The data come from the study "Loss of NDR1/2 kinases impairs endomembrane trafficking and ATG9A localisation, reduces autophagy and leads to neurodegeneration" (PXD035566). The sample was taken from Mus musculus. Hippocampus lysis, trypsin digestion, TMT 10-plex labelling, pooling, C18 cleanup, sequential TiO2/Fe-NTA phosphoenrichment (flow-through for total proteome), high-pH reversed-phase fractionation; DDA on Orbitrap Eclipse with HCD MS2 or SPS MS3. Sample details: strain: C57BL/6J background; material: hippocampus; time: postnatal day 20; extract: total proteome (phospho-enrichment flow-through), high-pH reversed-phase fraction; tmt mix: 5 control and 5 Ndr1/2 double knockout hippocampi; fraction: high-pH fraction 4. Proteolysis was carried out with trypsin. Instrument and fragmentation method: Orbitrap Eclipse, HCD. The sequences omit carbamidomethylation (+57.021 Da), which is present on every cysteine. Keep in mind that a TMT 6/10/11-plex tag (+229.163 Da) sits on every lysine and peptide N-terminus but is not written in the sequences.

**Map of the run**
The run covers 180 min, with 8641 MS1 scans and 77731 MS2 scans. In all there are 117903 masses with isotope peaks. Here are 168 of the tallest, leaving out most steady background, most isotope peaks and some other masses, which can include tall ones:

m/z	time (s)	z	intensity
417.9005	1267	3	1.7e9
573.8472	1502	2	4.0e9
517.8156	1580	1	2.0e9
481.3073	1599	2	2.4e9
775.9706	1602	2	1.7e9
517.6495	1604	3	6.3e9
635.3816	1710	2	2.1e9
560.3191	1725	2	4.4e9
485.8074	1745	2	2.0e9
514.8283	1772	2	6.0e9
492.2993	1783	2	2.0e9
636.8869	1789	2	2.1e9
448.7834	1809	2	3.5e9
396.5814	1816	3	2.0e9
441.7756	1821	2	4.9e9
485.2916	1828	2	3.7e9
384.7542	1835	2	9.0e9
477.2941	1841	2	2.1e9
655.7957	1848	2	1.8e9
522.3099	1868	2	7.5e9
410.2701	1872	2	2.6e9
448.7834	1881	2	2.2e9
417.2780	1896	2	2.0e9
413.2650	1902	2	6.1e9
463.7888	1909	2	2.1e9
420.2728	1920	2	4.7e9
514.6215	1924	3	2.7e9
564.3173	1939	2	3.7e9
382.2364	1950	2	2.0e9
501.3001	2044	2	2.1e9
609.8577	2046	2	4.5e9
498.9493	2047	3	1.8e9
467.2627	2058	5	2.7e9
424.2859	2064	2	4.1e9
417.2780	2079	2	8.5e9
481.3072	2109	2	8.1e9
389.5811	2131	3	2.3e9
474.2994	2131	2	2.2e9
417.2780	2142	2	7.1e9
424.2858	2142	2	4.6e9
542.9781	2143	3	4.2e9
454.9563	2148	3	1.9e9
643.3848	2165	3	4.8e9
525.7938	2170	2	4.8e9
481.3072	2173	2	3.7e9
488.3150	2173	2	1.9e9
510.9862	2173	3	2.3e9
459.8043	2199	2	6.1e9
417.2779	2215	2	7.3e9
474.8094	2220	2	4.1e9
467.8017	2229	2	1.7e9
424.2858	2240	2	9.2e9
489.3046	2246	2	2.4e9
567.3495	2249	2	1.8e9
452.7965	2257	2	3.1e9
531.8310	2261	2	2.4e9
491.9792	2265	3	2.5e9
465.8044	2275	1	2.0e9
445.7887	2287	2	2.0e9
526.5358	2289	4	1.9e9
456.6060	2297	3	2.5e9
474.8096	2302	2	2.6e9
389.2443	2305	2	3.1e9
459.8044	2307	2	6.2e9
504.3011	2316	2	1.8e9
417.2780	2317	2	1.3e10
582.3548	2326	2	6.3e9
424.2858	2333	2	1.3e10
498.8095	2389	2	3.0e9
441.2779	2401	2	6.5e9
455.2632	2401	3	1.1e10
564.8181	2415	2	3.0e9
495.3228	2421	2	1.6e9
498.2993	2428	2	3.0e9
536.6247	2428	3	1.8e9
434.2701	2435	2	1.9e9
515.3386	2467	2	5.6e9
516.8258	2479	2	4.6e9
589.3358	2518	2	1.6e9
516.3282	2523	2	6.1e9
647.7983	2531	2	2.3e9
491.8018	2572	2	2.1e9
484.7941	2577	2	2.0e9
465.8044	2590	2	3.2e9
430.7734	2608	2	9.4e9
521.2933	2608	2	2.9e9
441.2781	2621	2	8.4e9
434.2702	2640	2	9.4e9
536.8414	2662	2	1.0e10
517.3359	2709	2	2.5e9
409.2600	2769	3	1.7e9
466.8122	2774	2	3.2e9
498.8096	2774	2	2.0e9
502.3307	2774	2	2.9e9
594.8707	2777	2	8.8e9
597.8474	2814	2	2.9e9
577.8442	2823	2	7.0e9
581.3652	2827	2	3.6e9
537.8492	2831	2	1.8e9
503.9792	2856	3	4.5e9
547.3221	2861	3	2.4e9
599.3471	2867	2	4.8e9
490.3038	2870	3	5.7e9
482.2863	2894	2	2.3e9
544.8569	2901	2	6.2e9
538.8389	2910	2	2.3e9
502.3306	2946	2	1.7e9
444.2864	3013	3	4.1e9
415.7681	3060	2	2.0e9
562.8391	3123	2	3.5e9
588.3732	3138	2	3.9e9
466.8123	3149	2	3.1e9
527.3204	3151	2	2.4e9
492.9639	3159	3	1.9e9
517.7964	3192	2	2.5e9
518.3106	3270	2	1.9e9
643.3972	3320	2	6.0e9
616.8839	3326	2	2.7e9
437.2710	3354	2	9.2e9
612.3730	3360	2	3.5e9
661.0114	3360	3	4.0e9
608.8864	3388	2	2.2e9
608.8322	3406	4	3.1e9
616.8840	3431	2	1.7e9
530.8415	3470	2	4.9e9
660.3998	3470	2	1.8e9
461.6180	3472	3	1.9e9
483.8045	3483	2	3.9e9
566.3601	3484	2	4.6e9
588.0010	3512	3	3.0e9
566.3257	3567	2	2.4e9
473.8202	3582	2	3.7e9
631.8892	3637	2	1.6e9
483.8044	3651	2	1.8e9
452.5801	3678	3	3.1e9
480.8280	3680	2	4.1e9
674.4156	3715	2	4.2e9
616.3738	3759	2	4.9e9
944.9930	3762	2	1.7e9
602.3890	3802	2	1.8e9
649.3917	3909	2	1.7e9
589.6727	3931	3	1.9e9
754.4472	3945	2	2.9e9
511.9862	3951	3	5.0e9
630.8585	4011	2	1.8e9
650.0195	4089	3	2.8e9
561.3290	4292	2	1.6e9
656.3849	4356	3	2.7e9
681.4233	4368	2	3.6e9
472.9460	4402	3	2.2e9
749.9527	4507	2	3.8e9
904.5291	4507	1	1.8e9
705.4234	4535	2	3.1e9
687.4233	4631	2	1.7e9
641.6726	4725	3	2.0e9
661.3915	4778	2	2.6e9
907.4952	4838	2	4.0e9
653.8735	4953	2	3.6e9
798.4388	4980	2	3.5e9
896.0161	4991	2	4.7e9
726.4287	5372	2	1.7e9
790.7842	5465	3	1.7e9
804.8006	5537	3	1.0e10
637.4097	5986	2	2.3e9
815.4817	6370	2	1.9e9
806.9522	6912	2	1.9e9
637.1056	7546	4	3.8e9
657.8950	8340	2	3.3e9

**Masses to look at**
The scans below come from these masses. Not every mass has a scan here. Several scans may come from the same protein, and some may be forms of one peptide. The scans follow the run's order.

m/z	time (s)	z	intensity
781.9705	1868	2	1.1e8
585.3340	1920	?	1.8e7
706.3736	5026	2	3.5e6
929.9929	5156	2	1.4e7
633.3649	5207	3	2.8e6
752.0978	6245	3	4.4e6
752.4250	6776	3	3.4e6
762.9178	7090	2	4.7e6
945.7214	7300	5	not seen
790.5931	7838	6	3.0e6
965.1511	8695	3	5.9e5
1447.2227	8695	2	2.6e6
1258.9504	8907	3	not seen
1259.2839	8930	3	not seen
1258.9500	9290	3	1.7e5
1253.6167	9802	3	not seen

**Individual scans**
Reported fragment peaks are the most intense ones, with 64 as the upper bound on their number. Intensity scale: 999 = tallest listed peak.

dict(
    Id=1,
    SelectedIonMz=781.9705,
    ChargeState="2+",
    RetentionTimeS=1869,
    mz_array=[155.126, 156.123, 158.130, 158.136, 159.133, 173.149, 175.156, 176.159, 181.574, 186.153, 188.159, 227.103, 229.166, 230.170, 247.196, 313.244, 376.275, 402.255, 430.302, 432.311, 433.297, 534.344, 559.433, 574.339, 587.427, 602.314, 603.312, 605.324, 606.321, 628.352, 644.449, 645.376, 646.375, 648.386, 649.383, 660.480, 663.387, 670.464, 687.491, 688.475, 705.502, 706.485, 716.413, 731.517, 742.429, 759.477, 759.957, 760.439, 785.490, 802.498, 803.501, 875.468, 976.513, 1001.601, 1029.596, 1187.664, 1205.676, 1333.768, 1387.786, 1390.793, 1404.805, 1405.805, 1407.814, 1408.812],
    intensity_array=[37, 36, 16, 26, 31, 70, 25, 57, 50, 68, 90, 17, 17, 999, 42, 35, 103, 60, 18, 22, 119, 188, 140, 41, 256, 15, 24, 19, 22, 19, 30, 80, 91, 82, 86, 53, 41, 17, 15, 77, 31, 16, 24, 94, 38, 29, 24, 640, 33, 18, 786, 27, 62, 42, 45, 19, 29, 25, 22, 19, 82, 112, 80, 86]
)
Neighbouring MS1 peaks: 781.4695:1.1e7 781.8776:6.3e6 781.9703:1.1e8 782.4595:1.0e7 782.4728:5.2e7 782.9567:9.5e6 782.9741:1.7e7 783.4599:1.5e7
Matched peaks:
376.275,y_1
433.297,y_2
534.344,y_3
663.387,y_4
760.439,y_5
875.468,y_6
976.513,y_7
587.427,b_1
688.475,b_2
803.501,b_3
1029.596,b_5
1187.664,b_7
645.376,y_4-H2O
742.429,y_5-H2O
670.464,b_2-H2O
785.490,b_3-H2O
559.433,a_1
660.480,a_2
1001.601,a_5
227.103,internal-PE
230.170,tag ion
Leading candidate: KTDPETGK
Posterior probability: 99%
Protein: Glycerol-3-phosphate dehydrogenase, mitochondrial (Gpd2, Q64521)

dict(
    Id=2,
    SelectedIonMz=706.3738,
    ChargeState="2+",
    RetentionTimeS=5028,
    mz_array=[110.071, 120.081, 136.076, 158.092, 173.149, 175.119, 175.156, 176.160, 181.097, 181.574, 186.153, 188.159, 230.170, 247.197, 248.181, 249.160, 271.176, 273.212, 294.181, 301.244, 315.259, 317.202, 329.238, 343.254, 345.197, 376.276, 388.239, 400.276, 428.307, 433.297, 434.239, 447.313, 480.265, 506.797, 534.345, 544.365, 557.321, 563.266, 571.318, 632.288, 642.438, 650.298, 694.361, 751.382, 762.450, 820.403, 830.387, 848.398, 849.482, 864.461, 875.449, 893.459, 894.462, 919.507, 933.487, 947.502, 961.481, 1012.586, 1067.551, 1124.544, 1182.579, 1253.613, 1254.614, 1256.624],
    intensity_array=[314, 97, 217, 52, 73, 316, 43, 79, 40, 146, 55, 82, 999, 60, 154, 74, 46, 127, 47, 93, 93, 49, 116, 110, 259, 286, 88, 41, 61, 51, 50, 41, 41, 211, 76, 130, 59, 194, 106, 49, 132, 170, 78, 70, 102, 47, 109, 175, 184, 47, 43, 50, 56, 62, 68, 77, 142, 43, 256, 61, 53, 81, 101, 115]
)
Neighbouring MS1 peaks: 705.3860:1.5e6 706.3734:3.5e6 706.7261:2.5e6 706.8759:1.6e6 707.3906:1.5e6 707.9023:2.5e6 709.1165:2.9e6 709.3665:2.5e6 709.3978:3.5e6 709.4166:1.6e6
Matched peaks:
175.119,y_1
762.450,y_6
849.482,y_7
1067.551,y_8
345.197,b_1
563.266,b_2
650.298,b_3
848.398,b_5
961.481,b_6
1124.544,b_7
158.092,y_1-NH3
271.176,y_2-NH3
434.239,y_3-NH3
632.288,b_3-H2O
830.387,b_5-H2O
317.202,a_1
820.403,a_5
933.487,a_6
136.076,Imm-Y
230.170,tag ion
Leading candidate: DW(diox)SPTLYIR
Posterior probability: 90%
Protein: Glycerol-3-phosphate dehydrogenase, mitochondrial (Gpd2, Q64521)

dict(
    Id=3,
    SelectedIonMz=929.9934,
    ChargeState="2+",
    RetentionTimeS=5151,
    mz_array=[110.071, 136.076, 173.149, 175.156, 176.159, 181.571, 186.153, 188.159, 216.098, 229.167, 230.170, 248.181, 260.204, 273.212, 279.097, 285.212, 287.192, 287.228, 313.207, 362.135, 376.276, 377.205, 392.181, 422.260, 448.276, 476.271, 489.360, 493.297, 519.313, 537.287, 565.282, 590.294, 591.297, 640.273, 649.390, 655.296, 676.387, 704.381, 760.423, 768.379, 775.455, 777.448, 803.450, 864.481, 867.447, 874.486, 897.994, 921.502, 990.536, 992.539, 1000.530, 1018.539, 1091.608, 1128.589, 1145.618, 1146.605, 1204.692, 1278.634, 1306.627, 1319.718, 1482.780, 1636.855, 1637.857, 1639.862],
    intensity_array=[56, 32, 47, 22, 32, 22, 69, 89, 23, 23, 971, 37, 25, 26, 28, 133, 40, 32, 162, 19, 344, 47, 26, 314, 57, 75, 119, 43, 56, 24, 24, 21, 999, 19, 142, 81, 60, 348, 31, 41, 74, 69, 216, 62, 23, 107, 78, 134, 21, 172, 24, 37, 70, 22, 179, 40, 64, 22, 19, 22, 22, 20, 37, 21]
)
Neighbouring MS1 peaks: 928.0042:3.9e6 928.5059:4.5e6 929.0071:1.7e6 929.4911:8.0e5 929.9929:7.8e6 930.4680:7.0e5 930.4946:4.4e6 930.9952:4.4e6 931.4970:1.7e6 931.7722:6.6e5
Matched peaks:
376.276,y_1
489.360,y_2
649.390,y_3
777.448,y_4
864.481,y_5
921.502,y_6
992.539,y_7
1091.608,y_8
1204.692,y_9
1319.718,y_10
1482.780,y_11
377.205,b_1
655.296,b_3
768.379,b_4
867.447,b_5
760.423,y_4-NH3
476.271,b_2-CH4SO
591.297,b_3-CH4SO
704.381,b_4-CH4SO
803.450,b_5-CH4SO
874.486,b_6-CH4SO
1018.539,b_8-CH4SO
1146.605,b_9-CH4SO
1306.627,b_10-CH4SO
897.994,p-CH4SO²⁺
216.098,internal-AGS
392.181,internal-YDL
136.076,Imm-Y
230.170,tag ion
Leading candidate: M(ox)YDLVAGSQCLK
Posterior probability: 99%
Protein: Glycerol-3-phosphate dehydrogenase, mitochondrial (Gpd2, Q64521)

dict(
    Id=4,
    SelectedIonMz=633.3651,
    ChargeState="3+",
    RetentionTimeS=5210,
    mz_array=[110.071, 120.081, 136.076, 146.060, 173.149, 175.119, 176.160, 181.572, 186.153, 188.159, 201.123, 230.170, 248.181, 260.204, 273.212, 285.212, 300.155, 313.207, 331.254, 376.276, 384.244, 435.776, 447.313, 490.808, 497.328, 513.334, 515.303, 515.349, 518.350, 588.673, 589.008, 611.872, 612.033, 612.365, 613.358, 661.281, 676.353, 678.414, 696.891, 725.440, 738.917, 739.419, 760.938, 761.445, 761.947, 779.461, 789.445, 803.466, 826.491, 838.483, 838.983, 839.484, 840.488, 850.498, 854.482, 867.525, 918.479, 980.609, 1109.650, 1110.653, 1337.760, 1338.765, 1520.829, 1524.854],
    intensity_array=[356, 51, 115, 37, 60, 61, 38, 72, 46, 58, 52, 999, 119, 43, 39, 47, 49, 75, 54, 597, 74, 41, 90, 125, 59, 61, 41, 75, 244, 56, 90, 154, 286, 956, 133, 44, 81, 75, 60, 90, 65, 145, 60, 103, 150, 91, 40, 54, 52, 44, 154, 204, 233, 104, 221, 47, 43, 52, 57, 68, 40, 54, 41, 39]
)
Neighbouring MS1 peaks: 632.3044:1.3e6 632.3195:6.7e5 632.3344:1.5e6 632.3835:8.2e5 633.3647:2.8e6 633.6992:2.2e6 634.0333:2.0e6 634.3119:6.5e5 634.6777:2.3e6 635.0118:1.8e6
Matched peaks:
376.276,y_1
867.525,y_5
980.609,y_6
490.808,y_6²⁺
1109.650,y_7
611.872,y_8²⁺
1337.760,y_9
761.445,y_11²⁺
676.353,b_4
789.445,b_5
918.479,b_6
515.349,y_2-NH3
678.414,y_3-NH3
779.461,y_4-NH3
850.498,y_5-NH3
384.244,b_2-CH4SO
497.328,b_3-CH4SO
725.440,b_5-CH4SO
854.482,b_6-CH4SO
612.033,p-CH4SO³⁺
300.155,internal-ALD
136.076,Imm-Y
230.170,tag ion
761.947,y_11²⁺ M+1
1110.653,y_7 M+1
1338.765,y_9 M+1
Leading candidate: M(ox)ALDIEIATYRK
Posterior probability: 99%
Protein: Vimentin (Vim, P20152) (or a close relative)

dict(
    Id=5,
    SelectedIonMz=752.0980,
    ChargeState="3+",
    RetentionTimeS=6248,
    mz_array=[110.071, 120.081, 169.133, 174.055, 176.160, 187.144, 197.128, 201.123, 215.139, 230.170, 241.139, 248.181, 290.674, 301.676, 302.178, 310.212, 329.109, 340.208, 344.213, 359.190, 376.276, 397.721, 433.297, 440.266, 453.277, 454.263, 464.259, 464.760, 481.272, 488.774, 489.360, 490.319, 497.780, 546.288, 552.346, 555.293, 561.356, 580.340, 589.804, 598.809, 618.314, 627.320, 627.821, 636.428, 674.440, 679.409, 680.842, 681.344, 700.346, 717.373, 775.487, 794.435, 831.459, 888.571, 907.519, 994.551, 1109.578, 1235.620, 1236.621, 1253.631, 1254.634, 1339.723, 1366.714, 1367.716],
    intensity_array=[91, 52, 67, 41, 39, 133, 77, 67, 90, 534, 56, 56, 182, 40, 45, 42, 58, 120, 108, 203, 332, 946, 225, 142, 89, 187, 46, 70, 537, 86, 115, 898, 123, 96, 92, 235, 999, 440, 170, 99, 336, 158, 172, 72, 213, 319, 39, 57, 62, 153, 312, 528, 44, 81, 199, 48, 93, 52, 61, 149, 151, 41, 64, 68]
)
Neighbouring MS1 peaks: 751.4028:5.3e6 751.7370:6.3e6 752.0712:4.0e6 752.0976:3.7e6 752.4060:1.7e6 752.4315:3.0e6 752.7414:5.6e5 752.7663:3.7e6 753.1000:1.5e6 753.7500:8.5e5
Matched peaks:
376.276,y_1
433.297,y_2
490.319,y_3
561.356,y_4
674.440,y_5
775.487,y_6
888.571,y_7
344.213,b_1
481.272,b_2
241.139,b_2²⁺
580.340,b_3
290.674,b_3²⁺
679.409,b_4
340.208,b_4²⁺
794.435,b_5
397.721,b_5²⁺
907.519,b_6
454.263,b_6²⁺
994.551,b_7
497.780,b_7²⁺
1109.578,b_8
555.293,b_8²⁺
598.809,b_9²⁺
1253.631,b_10
627.320,b_10²⁺
1366.714,b_11
488.774,b_7-H2O²⁺
546.288,b_8-H2O²⁺
589.804,b_9-H2O²⁺
1235.620,b_10-H2O
618.314,b_10-H2O²⁺
453.277,a_2
552.346,a_3
187.144,internal-IT-CO
197.128,internal-IT-H2O
201.123,internal-IS
215.139,internal-IT
110.071,Imm-H
230.170,tag ion
627.821,b_10²⁺ M+1
1236.621,b_10-H2O M+1
1254.634,b_10 M+1
1367.716,b_11 M+1
Leading candidate: NHVVDISDSGLITIAGGK
Posterior probability: 99%
Protein: Glycerol-3-phosphate dehydrogenase, mitochondrial (Gpd2, Q64521)

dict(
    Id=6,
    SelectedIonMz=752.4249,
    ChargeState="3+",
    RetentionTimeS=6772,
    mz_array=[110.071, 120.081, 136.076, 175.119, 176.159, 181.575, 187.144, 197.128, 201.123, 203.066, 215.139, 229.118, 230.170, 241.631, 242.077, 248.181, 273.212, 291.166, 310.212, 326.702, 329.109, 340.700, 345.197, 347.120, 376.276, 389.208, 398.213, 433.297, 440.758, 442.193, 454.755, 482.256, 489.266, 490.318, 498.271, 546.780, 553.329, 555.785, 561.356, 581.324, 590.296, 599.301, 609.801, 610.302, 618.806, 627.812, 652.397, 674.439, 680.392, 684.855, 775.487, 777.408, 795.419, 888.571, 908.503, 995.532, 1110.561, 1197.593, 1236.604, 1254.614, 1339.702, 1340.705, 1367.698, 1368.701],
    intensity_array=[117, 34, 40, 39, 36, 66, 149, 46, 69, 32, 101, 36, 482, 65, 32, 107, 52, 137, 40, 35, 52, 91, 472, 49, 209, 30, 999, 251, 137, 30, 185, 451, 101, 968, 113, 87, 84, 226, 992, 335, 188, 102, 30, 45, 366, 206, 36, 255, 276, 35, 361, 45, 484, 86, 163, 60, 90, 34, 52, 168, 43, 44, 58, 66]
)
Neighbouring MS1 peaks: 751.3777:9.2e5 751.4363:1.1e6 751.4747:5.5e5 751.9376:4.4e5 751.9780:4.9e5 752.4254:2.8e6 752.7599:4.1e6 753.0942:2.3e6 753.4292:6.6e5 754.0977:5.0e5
Compared with scan 5, the neutral mass is about 0.98 Da heavier. Recurring here: that scan's y_1, y_2, y_3, y_4, y_5, y_6 and y_7. Shifted by that mass, divided by the ion's charge: scan 5's b_1 to 345.197, b_2 to 482.256, b_2²⁺ to 241.631, b_3 to 581.324, b_3²⁺ to 291.166.
Matched peaks:
376.276,y_1
433.297,y_2
490.318,y_3
561.356,y_4
674.439,y_5
775.487,y_6
888.571,y_7
345.197,b_1
482.256,b_2
241.631,b_2²⁺
581.324,b_3
291.166,b_3²⁺
680.392,b_4
340.700,b_4²⁺
795.419,b_5
398.213,b_5²⁺
908.503,b_6
454.755,b_6²⁺
995.532,b_7
498.271,b_7²⁺
1110.561,b_8
555.785,b_8²⁺
1197.593,b_9
599.301,b_9²⁺
1254.614,b_10
627.812,b_10²⁺
1367.698,b_11
777.408,b_5-H2O
389.208,b_5-H2O²⁺
489.266,b_7-H2O²⁺
546.780,b_8-H2O²⁺
590.296,b_9-H2O²⁺
1236.604,b_10-H2O
618.806,b_10-H2O²⁺
553.329,a_3
652.397,a_4
1339.702,a_11
187.144,internal-IT-CO
197.128,internal-IT-H2O
201.123,internal-IS
203.066,internal-SD
215.139,internal-IT
229.118,internal-DI
347.120,internal-SDSG
110.071,Imm-H
230.170,tag ion
1340.705,a_11 M+1
1368.701,b_11 M+1
Leading candidate: N(deam)HVVDISDSGLITIAGGK
Posterior probability: 99%
Protein: Glycerol-3-phosphate dehydrogenase, mitochondrial (Gpd2, Q64521)

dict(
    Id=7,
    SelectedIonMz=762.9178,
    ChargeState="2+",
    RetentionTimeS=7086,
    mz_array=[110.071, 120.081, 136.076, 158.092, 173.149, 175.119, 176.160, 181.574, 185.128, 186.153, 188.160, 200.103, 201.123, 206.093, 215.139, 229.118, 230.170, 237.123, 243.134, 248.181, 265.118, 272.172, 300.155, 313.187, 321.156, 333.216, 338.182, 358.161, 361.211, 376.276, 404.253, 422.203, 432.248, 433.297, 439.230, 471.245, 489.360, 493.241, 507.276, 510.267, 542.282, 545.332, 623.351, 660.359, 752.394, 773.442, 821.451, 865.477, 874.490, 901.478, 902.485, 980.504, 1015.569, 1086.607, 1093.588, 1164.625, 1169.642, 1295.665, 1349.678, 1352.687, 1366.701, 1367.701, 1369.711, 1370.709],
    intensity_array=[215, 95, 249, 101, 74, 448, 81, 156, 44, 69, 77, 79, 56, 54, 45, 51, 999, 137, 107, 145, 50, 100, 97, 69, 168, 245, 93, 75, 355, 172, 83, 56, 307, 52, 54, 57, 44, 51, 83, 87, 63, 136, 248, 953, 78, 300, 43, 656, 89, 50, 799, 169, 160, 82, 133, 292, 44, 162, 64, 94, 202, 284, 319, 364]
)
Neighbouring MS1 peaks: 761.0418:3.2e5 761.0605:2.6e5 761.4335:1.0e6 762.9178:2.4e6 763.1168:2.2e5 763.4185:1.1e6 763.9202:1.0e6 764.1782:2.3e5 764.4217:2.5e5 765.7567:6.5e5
Matched peaks:
175.119,y_1
338.182,y_2
439.230,y_3
510.267,y_4
623.351,y_5
752.394,y_6
865.477,y_7
980.504,y_8
1093.588,y_9
1164.625,y_10
361.211,b_1
432.248,b_2
545.332,b_3
660.359,b_4
773.442,b_5
902.485,b_6
1015.569,b_7
1086.607,b_8
158.092,y_1-NH3
321.156,y_2-NH3
422.203,y_3-NH3
493.241,y_4-NH3
1169.642,b_9-H2O
333.216,a_1
404.253,a_2
874.490,a_6
185.128,internal-AL
201.123,internal-LD-CO
215.139,internal-IE-CO
229.118,internal-LD
237.123,internal-TY-CO
243.134,internal-IE
265.118,internal-TY
300.155,internal-ALD
358.161,internal-DIE
471.245,internal-LDIE
136.076,Imm-Y
230.170,tag ion
Leading candidate: MALDIEIATYR
Posterior probability: 99%
Protein: Vimentin (Vim, P20152) (or a close relative)

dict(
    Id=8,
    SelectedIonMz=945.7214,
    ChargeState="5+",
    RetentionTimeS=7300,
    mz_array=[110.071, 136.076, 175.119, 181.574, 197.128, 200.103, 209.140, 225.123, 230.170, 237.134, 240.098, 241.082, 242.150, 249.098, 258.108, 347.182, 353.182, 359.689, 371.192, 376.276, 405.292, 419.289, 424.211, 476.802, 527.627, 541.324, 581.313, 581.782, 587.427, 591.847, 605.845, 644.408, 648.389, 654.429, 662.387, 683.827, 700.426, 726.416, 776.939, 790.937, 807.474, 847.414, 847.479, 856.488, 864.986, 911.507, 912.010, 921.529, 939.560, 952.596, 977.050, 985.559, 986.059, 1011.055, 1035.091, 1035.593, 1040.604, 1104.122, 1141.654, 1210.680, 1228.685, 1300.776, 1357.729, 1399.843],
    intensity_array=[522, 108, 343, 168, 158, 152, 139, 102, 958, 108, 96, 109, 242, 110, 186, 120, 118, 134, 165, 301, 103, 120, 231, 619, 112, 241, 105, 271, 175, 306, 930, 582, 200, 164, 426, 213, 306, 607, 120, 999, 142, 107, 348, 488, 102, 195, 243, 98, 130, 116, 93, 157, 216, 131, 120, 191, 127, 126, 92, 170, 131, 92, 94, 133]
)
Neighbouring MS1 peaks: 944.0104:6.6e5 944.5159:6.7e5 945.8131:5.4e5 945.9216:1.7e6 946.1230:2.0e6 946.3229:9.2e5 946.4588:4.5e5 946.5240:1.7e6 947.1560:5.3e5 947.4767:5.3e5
Matched peaks:
175.119,y_1
644.408,y_6
856.488,y_8
1300.776,y_10
1399.843,y_11
700.426,y_11²⁺
807.474,y_13²⁺
864.986,y_14²⁺
921.529,y_15²⁺
985.559,y_16²⁺
1035.091,y_17²⁺
587.427,b_1
419.289,b_3²⁺
952.596,b_4
476.802,b_4²⁺
541.324,b_5²⁺
1210.680,b_6
605.845,b_6²⁺
662.387,b_7²⁺
726.416,b_8²⁺
790.937,b_9²⁺
527.627,b_9³⁺
847.479,b_10²⁺
911.507,b_11²⁺
1011.055,b_13²⁺
977.050,y_16-NH3²⁺
200.103,internal-QA
209.140,internal-HV-CO
237.134,internal-HV
240.098,internal-QE-H2O
242.150,internal-IQ
258.108,internal-QE
353.182,internal-EIQ-H2O
371.192,internal-EIQ
110.071,Imm-H
230.170,tag ion
912.010,b_11²⁺ M+1
986.059,y_16²⁺ M+1
1035.593,y_17²⁺ M+1
Leading candidate: KLHDEEIQELQAQIQEQHVQIDVDVSKPDLTAALR
Posterior probability: 99%
Protein: Vimentin (Vim, P20152)

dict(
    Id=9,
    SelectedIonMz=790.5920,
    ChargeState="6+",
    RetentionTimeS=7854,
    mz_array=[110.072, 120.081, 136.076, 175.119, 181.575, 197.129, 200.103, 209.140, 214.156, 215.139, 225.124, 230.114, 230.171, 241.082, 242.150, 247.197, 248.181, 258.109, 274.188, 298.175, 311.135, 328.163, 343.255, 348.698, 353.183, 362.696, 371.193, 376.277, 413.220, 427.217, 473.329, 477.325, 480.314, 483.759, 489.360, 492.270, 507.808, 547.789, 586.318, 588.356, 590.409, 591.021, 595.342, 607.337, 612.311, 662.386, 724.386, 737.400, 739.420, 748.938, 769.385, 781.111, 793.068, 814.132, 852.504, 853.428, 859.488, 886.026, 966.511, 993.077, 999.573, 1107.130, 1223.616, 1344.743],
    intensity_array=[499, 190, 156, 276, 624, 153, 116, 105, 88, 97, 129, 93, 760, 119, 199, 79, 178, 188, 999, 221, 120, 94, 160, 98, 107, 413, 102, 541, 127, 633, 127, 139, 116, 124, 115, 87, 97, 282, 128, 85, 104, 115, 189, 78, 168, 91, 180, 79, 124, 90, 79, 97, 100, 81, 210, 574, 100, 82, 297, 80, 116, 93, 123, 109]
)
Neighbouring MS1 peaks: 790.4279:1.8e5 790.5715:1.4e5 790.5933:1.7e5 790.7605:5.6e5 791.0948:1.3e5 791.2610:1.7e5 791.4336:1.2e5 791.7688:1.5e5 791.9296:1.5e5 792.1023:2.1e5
Matched peaks:
175.119,y_1
274.188,y_2
507.808,y_9²⁺
859.488,y_21³⁺
343.255,b_1
480.314,b_2
595.342,b_3
298.175,b_3²⁺
724.386,b_4
362.696,b_4²⁺
853.428,b_5
427.217,b_5²⁺
966.511,b_6
483.759,b_6²⁺
547.789,b_7²⁺
1223.616,b_8
612.311,b_8²⁺
197.129,internal-LT-H2O
200.103,internal-QA
214.156,internal-IQ-CO
215.139,internal-LT
230.114,internal-QE-CO
242.150,internal-IQ
258.109,internal-QE
328.163,internal-QAQ
353.183,internal-EIQ-H2O
371.193,internal-EIQ
110.072,Imm-H
230.171,tag ion
Leading candidate: LHDEEIQELQAQIQEQHVQIDVDVSKPDLTAALRDVR picked at isotope +1
Posterior probability: 85%
Protein: Vimentin (Vim, P20152)

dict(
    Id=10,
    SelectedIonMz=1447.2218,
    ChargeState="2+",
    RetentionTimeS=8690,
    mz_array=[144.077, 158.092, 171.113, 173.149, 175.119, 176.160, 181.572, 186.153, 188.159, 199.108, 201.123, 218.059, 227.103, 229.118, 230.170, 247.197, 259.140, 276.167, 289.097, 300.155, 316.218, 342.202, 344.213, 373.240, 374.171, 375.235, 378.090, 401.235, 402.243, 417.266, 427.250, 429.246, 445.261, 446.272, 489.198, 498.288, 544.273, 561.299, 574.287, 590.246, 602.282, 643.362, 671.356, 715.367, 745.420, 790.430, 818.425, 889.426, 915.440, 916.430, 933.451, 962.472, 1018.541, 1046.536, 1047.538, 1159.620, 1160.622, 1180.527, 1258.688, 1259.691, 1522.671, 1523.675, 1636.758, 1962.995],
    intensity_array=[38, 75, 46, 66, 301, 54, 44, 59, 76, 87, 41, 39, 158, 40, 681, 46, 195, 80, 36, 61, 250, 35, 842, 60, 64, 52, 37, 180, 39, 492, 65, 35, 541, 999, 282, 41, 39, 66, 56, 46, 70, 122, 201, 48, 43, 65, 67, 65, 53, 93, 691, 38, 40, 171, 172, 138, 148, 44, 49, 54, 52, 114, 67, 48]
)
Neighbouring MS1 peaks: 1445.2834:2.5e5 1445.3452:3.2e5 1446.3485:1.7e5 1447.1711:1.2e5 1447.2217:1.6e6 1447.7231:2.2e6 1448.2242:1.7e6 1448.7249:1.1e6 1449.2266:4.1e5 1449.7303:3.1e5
Matched peaks:
175.119,y_1
276.167,y_2
375.235,y_3
446.272,y_4
561.299,y_5
745.420,y_7
962.472,y_9
1522.671,y_16
344.213,b_1
445.261,b_2
671.356,b_4
818.425,b_5
933.451,b_6
1046.536,b_7
1159.620,b_8
1258.688,b_9
158.092,y_1-NH3
259.140,y_2-NH3
429.246,y_4-NH3
544.273,y_5-NH3
427.250,b_2-H2O
915.440,b_6-H2O
916.430,b_6-NH3
316.218,a_1
417.266,a_2
643.362,a_4
790.430,a_5
1018.541,a_7
171.113,internal-IG
199.108,internal-TP
201.123,internal-VT
218.059,internal-GC
227.103,internal-PE
229.118,internal-DI
289.097,internal-GCA
300.155,internal-ALD
342.202,internal-DIL
374.171,internal-PEF
378.090,internal-CGC
489.198,internal-PEFD
602.282,internal-PEFDI
715.367,internal-PEFDIL
230.170,tag ion
1047.538,b_7 M+1
1160.622,b_8 M+1
1259.691,b_9 M+1
Leading candidate: NTPEFDILVIGGGATGCGCALDAVTR
Posterior probability: 99%
Protein: Glycerol-3-phosphate dehydrogenase, mitochondrial (Gpd2, Q64521)

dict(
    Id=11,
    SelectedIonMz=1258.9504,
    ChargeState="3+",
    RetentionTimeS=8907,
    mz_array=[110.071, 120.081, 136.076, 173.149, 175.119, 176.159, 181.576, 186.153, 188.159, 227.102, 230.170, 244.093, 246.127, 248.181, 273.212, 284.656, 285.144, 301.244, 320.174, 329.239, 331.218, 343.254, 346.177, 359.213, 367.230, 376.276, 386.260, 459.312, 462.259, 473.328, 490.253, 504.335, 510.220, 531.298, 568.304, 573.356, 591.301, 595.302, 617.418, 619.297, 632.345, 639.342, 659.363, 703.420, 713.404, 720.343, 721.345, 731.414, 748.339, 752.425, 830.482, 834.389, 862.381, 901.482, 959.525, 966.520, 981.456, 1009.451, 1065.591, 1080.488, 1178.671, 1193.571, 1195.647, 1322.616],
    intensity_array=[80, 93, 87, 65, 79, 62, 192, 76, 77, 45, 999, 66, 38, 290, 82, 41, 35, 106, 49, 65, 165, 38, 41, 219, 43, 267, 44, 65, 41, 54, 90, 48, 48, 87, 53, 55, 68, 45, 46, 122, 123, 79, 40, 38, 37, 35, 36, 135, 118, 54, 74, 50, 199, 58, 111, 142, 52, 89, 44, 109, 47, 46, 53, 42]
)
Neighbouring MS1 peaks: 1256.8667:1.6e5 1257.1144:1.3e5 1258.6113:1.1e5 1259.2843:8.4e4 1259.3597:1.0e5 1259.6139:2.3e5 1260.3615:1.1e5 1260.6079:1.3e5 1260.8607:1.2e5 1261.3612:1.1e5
Matched peaks:
376.276,y_1
359.213,b_1
490.253,b_2
619.297,b_3
748.339,b_4
862.381,b_5
1009.451,b_6
1080.488,b_7
1193.571,b_8
1322.616,b_9
459.312,y_2-CH4SO
573.356,y_3-CH4SO
331.218,a_1
462.259,a_2
591.301,a_3
720.343,a_4
834.389,a_5
981.456,a_6
120.081,Imm-F
136.076,Imm-Y
230.170,tag ion
Leading candidate: EMEENFALEAANYQDTIGRLQDEIQNM(ox)K
Posterior probability: 90%
Protein: Vimentin (Vim, P20152)

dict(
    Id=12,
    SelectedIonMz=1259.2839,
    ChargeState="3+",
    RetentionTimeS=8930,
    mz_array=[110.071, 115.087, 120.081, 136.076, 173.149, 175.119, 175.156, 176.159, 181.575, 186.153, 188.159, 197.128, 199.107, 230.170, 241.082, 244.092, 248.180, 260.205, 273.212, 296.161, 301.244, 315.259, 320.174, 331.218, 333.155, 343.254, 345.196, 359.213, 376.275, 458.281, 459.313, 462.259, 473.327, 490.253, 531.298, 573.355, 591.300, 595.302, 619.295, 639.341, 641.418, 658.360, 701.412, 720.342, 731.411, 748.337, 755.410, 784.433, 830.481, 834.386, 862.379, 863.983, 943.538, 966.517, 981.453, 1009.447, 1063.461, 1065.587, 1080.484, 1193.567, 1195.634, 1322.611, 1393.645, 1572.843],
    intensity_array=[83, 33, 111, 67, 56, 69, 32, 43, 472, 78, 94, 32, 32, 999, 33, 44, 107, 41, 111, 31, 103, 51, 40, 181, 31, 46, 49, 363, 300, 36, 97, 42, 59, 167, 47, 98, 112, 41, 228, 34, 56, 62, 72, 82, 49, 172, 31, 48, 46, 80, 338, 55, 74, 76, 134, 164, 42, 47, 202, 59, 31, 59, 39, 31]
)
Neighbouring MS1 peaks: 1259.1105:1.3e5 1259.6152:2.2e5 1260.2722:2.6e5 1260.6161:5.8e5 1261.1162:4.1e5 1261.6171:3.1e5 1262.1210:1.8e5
Matched peaks:
376.275,y_1
359.213,b_1
490.253,b_2
619.295,b_3
748.337,b_4
862.379,b_5
1009.447,b_6
1080.484,b_7
1193.567,b_8
1322.611,b_9
1393.645,b_10
459.313,y_2-CH4SO
573.355,y_3-CH4SO
701.412,y_4-CH4SO
943.538,y_6-CH4SO
1063.461,b_7-NH3
331.218,a_1
462.259,a_2
591.300,a_3
720.342,a_4
834.386,a_5
981.453,a_6
333.155,internal-NFA
120.081,Imm-F
136.076,Imm-Y
230.170,tag ion
Leading candidate: EMEENFALEAANYQDTIGRLQDEIQNM(ox)K picked at isotope +1
Posterior probability: 80%
Could also be: EMEENFALEAANYEDTIGRLQDEIQNM(ox)K (5%)
Another sequence also explains some of the peaks.
Protein: Vimentin (Vim, P20152), if the peptide is right

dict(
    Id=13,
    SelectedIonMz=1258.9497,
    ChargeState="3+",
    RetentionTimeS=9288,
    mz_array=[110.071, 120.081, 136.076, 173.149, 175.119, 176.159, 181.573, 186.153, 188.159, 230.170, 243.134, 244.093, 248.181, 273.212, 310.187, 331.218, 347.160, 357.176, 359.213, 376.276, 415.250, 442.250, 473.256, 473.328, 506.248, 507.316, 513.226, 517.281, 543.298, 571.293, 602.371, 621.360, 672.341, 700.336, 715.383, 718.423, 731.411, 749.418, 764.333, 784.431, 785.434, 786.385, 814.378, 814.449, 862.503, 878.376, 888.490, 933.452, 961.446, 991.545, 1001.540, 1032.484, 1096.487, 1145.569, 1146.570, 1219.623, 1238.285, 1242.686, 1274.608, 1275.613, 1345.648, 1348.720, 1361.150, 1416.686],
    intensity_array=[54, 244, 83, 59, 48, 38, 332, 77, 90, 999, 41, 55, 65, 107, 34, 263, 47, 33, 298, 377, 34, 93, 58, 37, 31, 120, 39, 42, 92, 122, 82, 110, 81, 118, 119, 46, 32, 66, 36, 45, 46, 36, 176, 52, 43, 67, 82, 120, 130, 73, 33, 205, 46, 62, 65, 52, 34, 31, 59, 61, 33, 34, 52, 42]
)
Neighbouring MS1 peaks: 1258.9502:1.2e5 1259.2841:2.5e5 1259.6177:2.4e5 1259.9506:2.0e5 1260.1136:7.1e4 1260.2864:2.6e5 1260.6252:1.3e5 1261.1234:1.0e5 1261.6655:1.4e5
Matched peaks:
376.276,y_1
507.316,y_2
621.360,y_3
749.418,y_4
862.503,y_5
991.545,y_6
359.213,b_1
506.248,b_2
764.333,b_4
878.376,b_5
1096.487,b_7
731.411,y_4-H2O
442.250,b_2-CH4SO
571.293,b_3-CH4SO
700.336,b_4-CH4SO
814.378,b_5-CH4SO
961.446,b_6-CH4SO
1032.484,b_7-CH4SO
1145.569,b_8-CH4SO
1274.608,b_9-CH4SO
1345.648,b_10-CH4SO
1416.686,b_11-CH4SO
331.218,a_1
357.176,internal-LQD
120.081,Imm-F
136.076,Imm-Y
230.170,tag ion
1146.570,b_8-CH4SO M+1
1275.613,b_9-CH4SO M+1
Leading candidate: EM(ox)EENFALEAANYQDTIGRLQDEIQNMK
Posterior probability: 90%
Protein: Vimentin (Vim, P20152)

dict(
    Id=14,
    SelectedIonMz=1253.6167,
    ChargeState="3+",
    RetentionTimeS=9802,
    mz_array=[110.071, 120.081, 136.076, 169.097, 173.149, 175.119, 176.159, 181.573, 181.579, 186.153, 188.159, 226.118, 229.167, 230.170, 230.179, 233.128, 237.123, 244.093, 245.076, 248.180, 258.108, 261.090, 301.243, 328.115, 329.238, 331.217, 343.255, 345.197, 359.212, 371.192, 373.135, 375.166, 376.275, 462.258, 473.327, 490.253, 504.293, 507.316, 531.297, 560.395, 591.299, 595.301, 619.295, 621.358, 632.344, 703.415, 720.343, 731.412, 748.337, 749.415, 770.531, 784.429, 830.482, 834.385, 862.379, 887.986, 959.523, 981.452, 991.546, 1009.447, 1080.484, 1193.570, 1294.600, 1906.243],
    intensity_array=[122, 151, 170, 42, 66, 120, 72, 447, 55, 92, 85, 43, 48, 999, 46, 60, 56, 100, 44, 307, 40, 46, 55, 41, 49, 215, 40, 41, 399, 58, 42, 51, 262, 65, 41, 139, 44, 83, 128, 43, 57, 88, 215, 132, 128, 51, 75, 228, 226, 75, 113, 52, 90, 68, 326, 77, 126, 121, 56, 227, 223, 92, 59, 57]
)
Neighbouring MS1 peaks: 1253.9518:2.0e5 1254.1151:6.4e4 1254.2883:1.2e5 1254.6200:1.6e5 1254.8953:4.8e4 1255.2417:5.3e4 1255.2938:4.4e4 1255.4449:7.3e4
Compared with scan 13, the neutral mass is about 16.00 Da lighter. The peaks in common include scan 13's b_1, y_1, y_2, y_3, y_4 and y_6. Moved by the same mass: scan 13's b_2 to 490.253, b_4 to 748.337, b_5 to 862.379, b_7 to 1080.484.
Matched peaks:
376.275,y_1
507.316,y_2
621.358,y_3
749.415,y_4
991.546,y_6
887.986,y_13²⁺
359.212,b_1
490.253,b_2
619.295,b_3
748.337,b_4
862.379,b_5
1009.447,b_6
1080.484,b_7
1193.570,b_8
331.217,a_1
462.258,a_2
591.299,a_3
720.343,a_4
834.385,a_5
981.452,a_6
244.093,internal-EN
245.076,internal-DE
261.090,internal-ME
371.192,internal-EIQ
373.135,internal-EEN
120.081,Imm-F
136.076,Imm-Y
230.170,tag ion
Leading candidate: EMEENFALEAANYQDTIGRLQDEIQNMK
Posterior probability: 99%
Protein: Vimentin (Vim, P20152)

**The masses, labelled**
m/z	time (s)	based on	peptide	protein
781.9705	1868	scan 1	KTDPETGK	Gpd2
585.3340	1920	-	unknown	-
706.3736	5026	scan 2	DW(diox)SPTLYIR	Gpd2
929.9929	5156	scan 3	M(ox)YDLVAGSQCLK	Gpd2
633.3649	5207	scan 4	M(ox)ALDIEIATYRK	Vim (or a close relative)
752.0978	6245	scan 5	NHVVDISDSGLITIAGGK	Gpd2
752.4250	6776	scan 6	N(deam)HVVDISDSGLITIAGGK	Gpd2
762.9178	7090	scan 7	MALDIEIATYR	Vim (or a close relative)
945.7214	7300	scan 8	KLHDEEIQELQAQIQEQHVQIDVDVSKPDLTAALR	Vim
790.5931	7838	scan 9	LHDEEIQELQAQIQEQHVQIDVDVSKPDLTAALRDVR picked at isotope +1	Vim
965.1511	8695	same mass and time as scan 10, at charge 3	NTPEFDILVIGGGATGCGCALDAVTR	Gpd2
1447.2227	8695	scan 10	NTPEFDILVIGGGATGCGCALDAVTR	Gpd2
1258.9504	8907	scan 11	EMEENFALEAANYQDTIGRLQDEIQNM(ox)K	Vim
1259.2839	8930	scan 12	EMEENFALEAANYQDTIGRLQDEIQNM(ox)K picked at isotope +1 (uncertain)	Vim, if the peptide is right
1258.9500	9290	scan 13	EM(ox)EENFALEAANYQDTIGRLQDEIQNMK	Vim
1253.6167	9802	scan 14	EMEENFALEAANYQDTIGRLQDEIQNMK	Vim

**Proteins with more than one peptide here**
- Scans 1, 2, 3, 5, 6 and 10: 5 peptides of Glycerol-3-phosphate dehydrogenase, mitochondrial (Gpd2, Q64521). These scans cover residues 66-91, 179-190, 255-262, 419-436 and 474-482 of its 727 residues.
- Scans 4, 7, 8, 9, 11, 13 and 14: 5 peptides of Vimentin (Vim, P20152). These scans cover residues 236-273, 346-373 and 391-402 of its 466 residues. 2 of the peptides could also come from a close relative. Scan 12 may belong here too.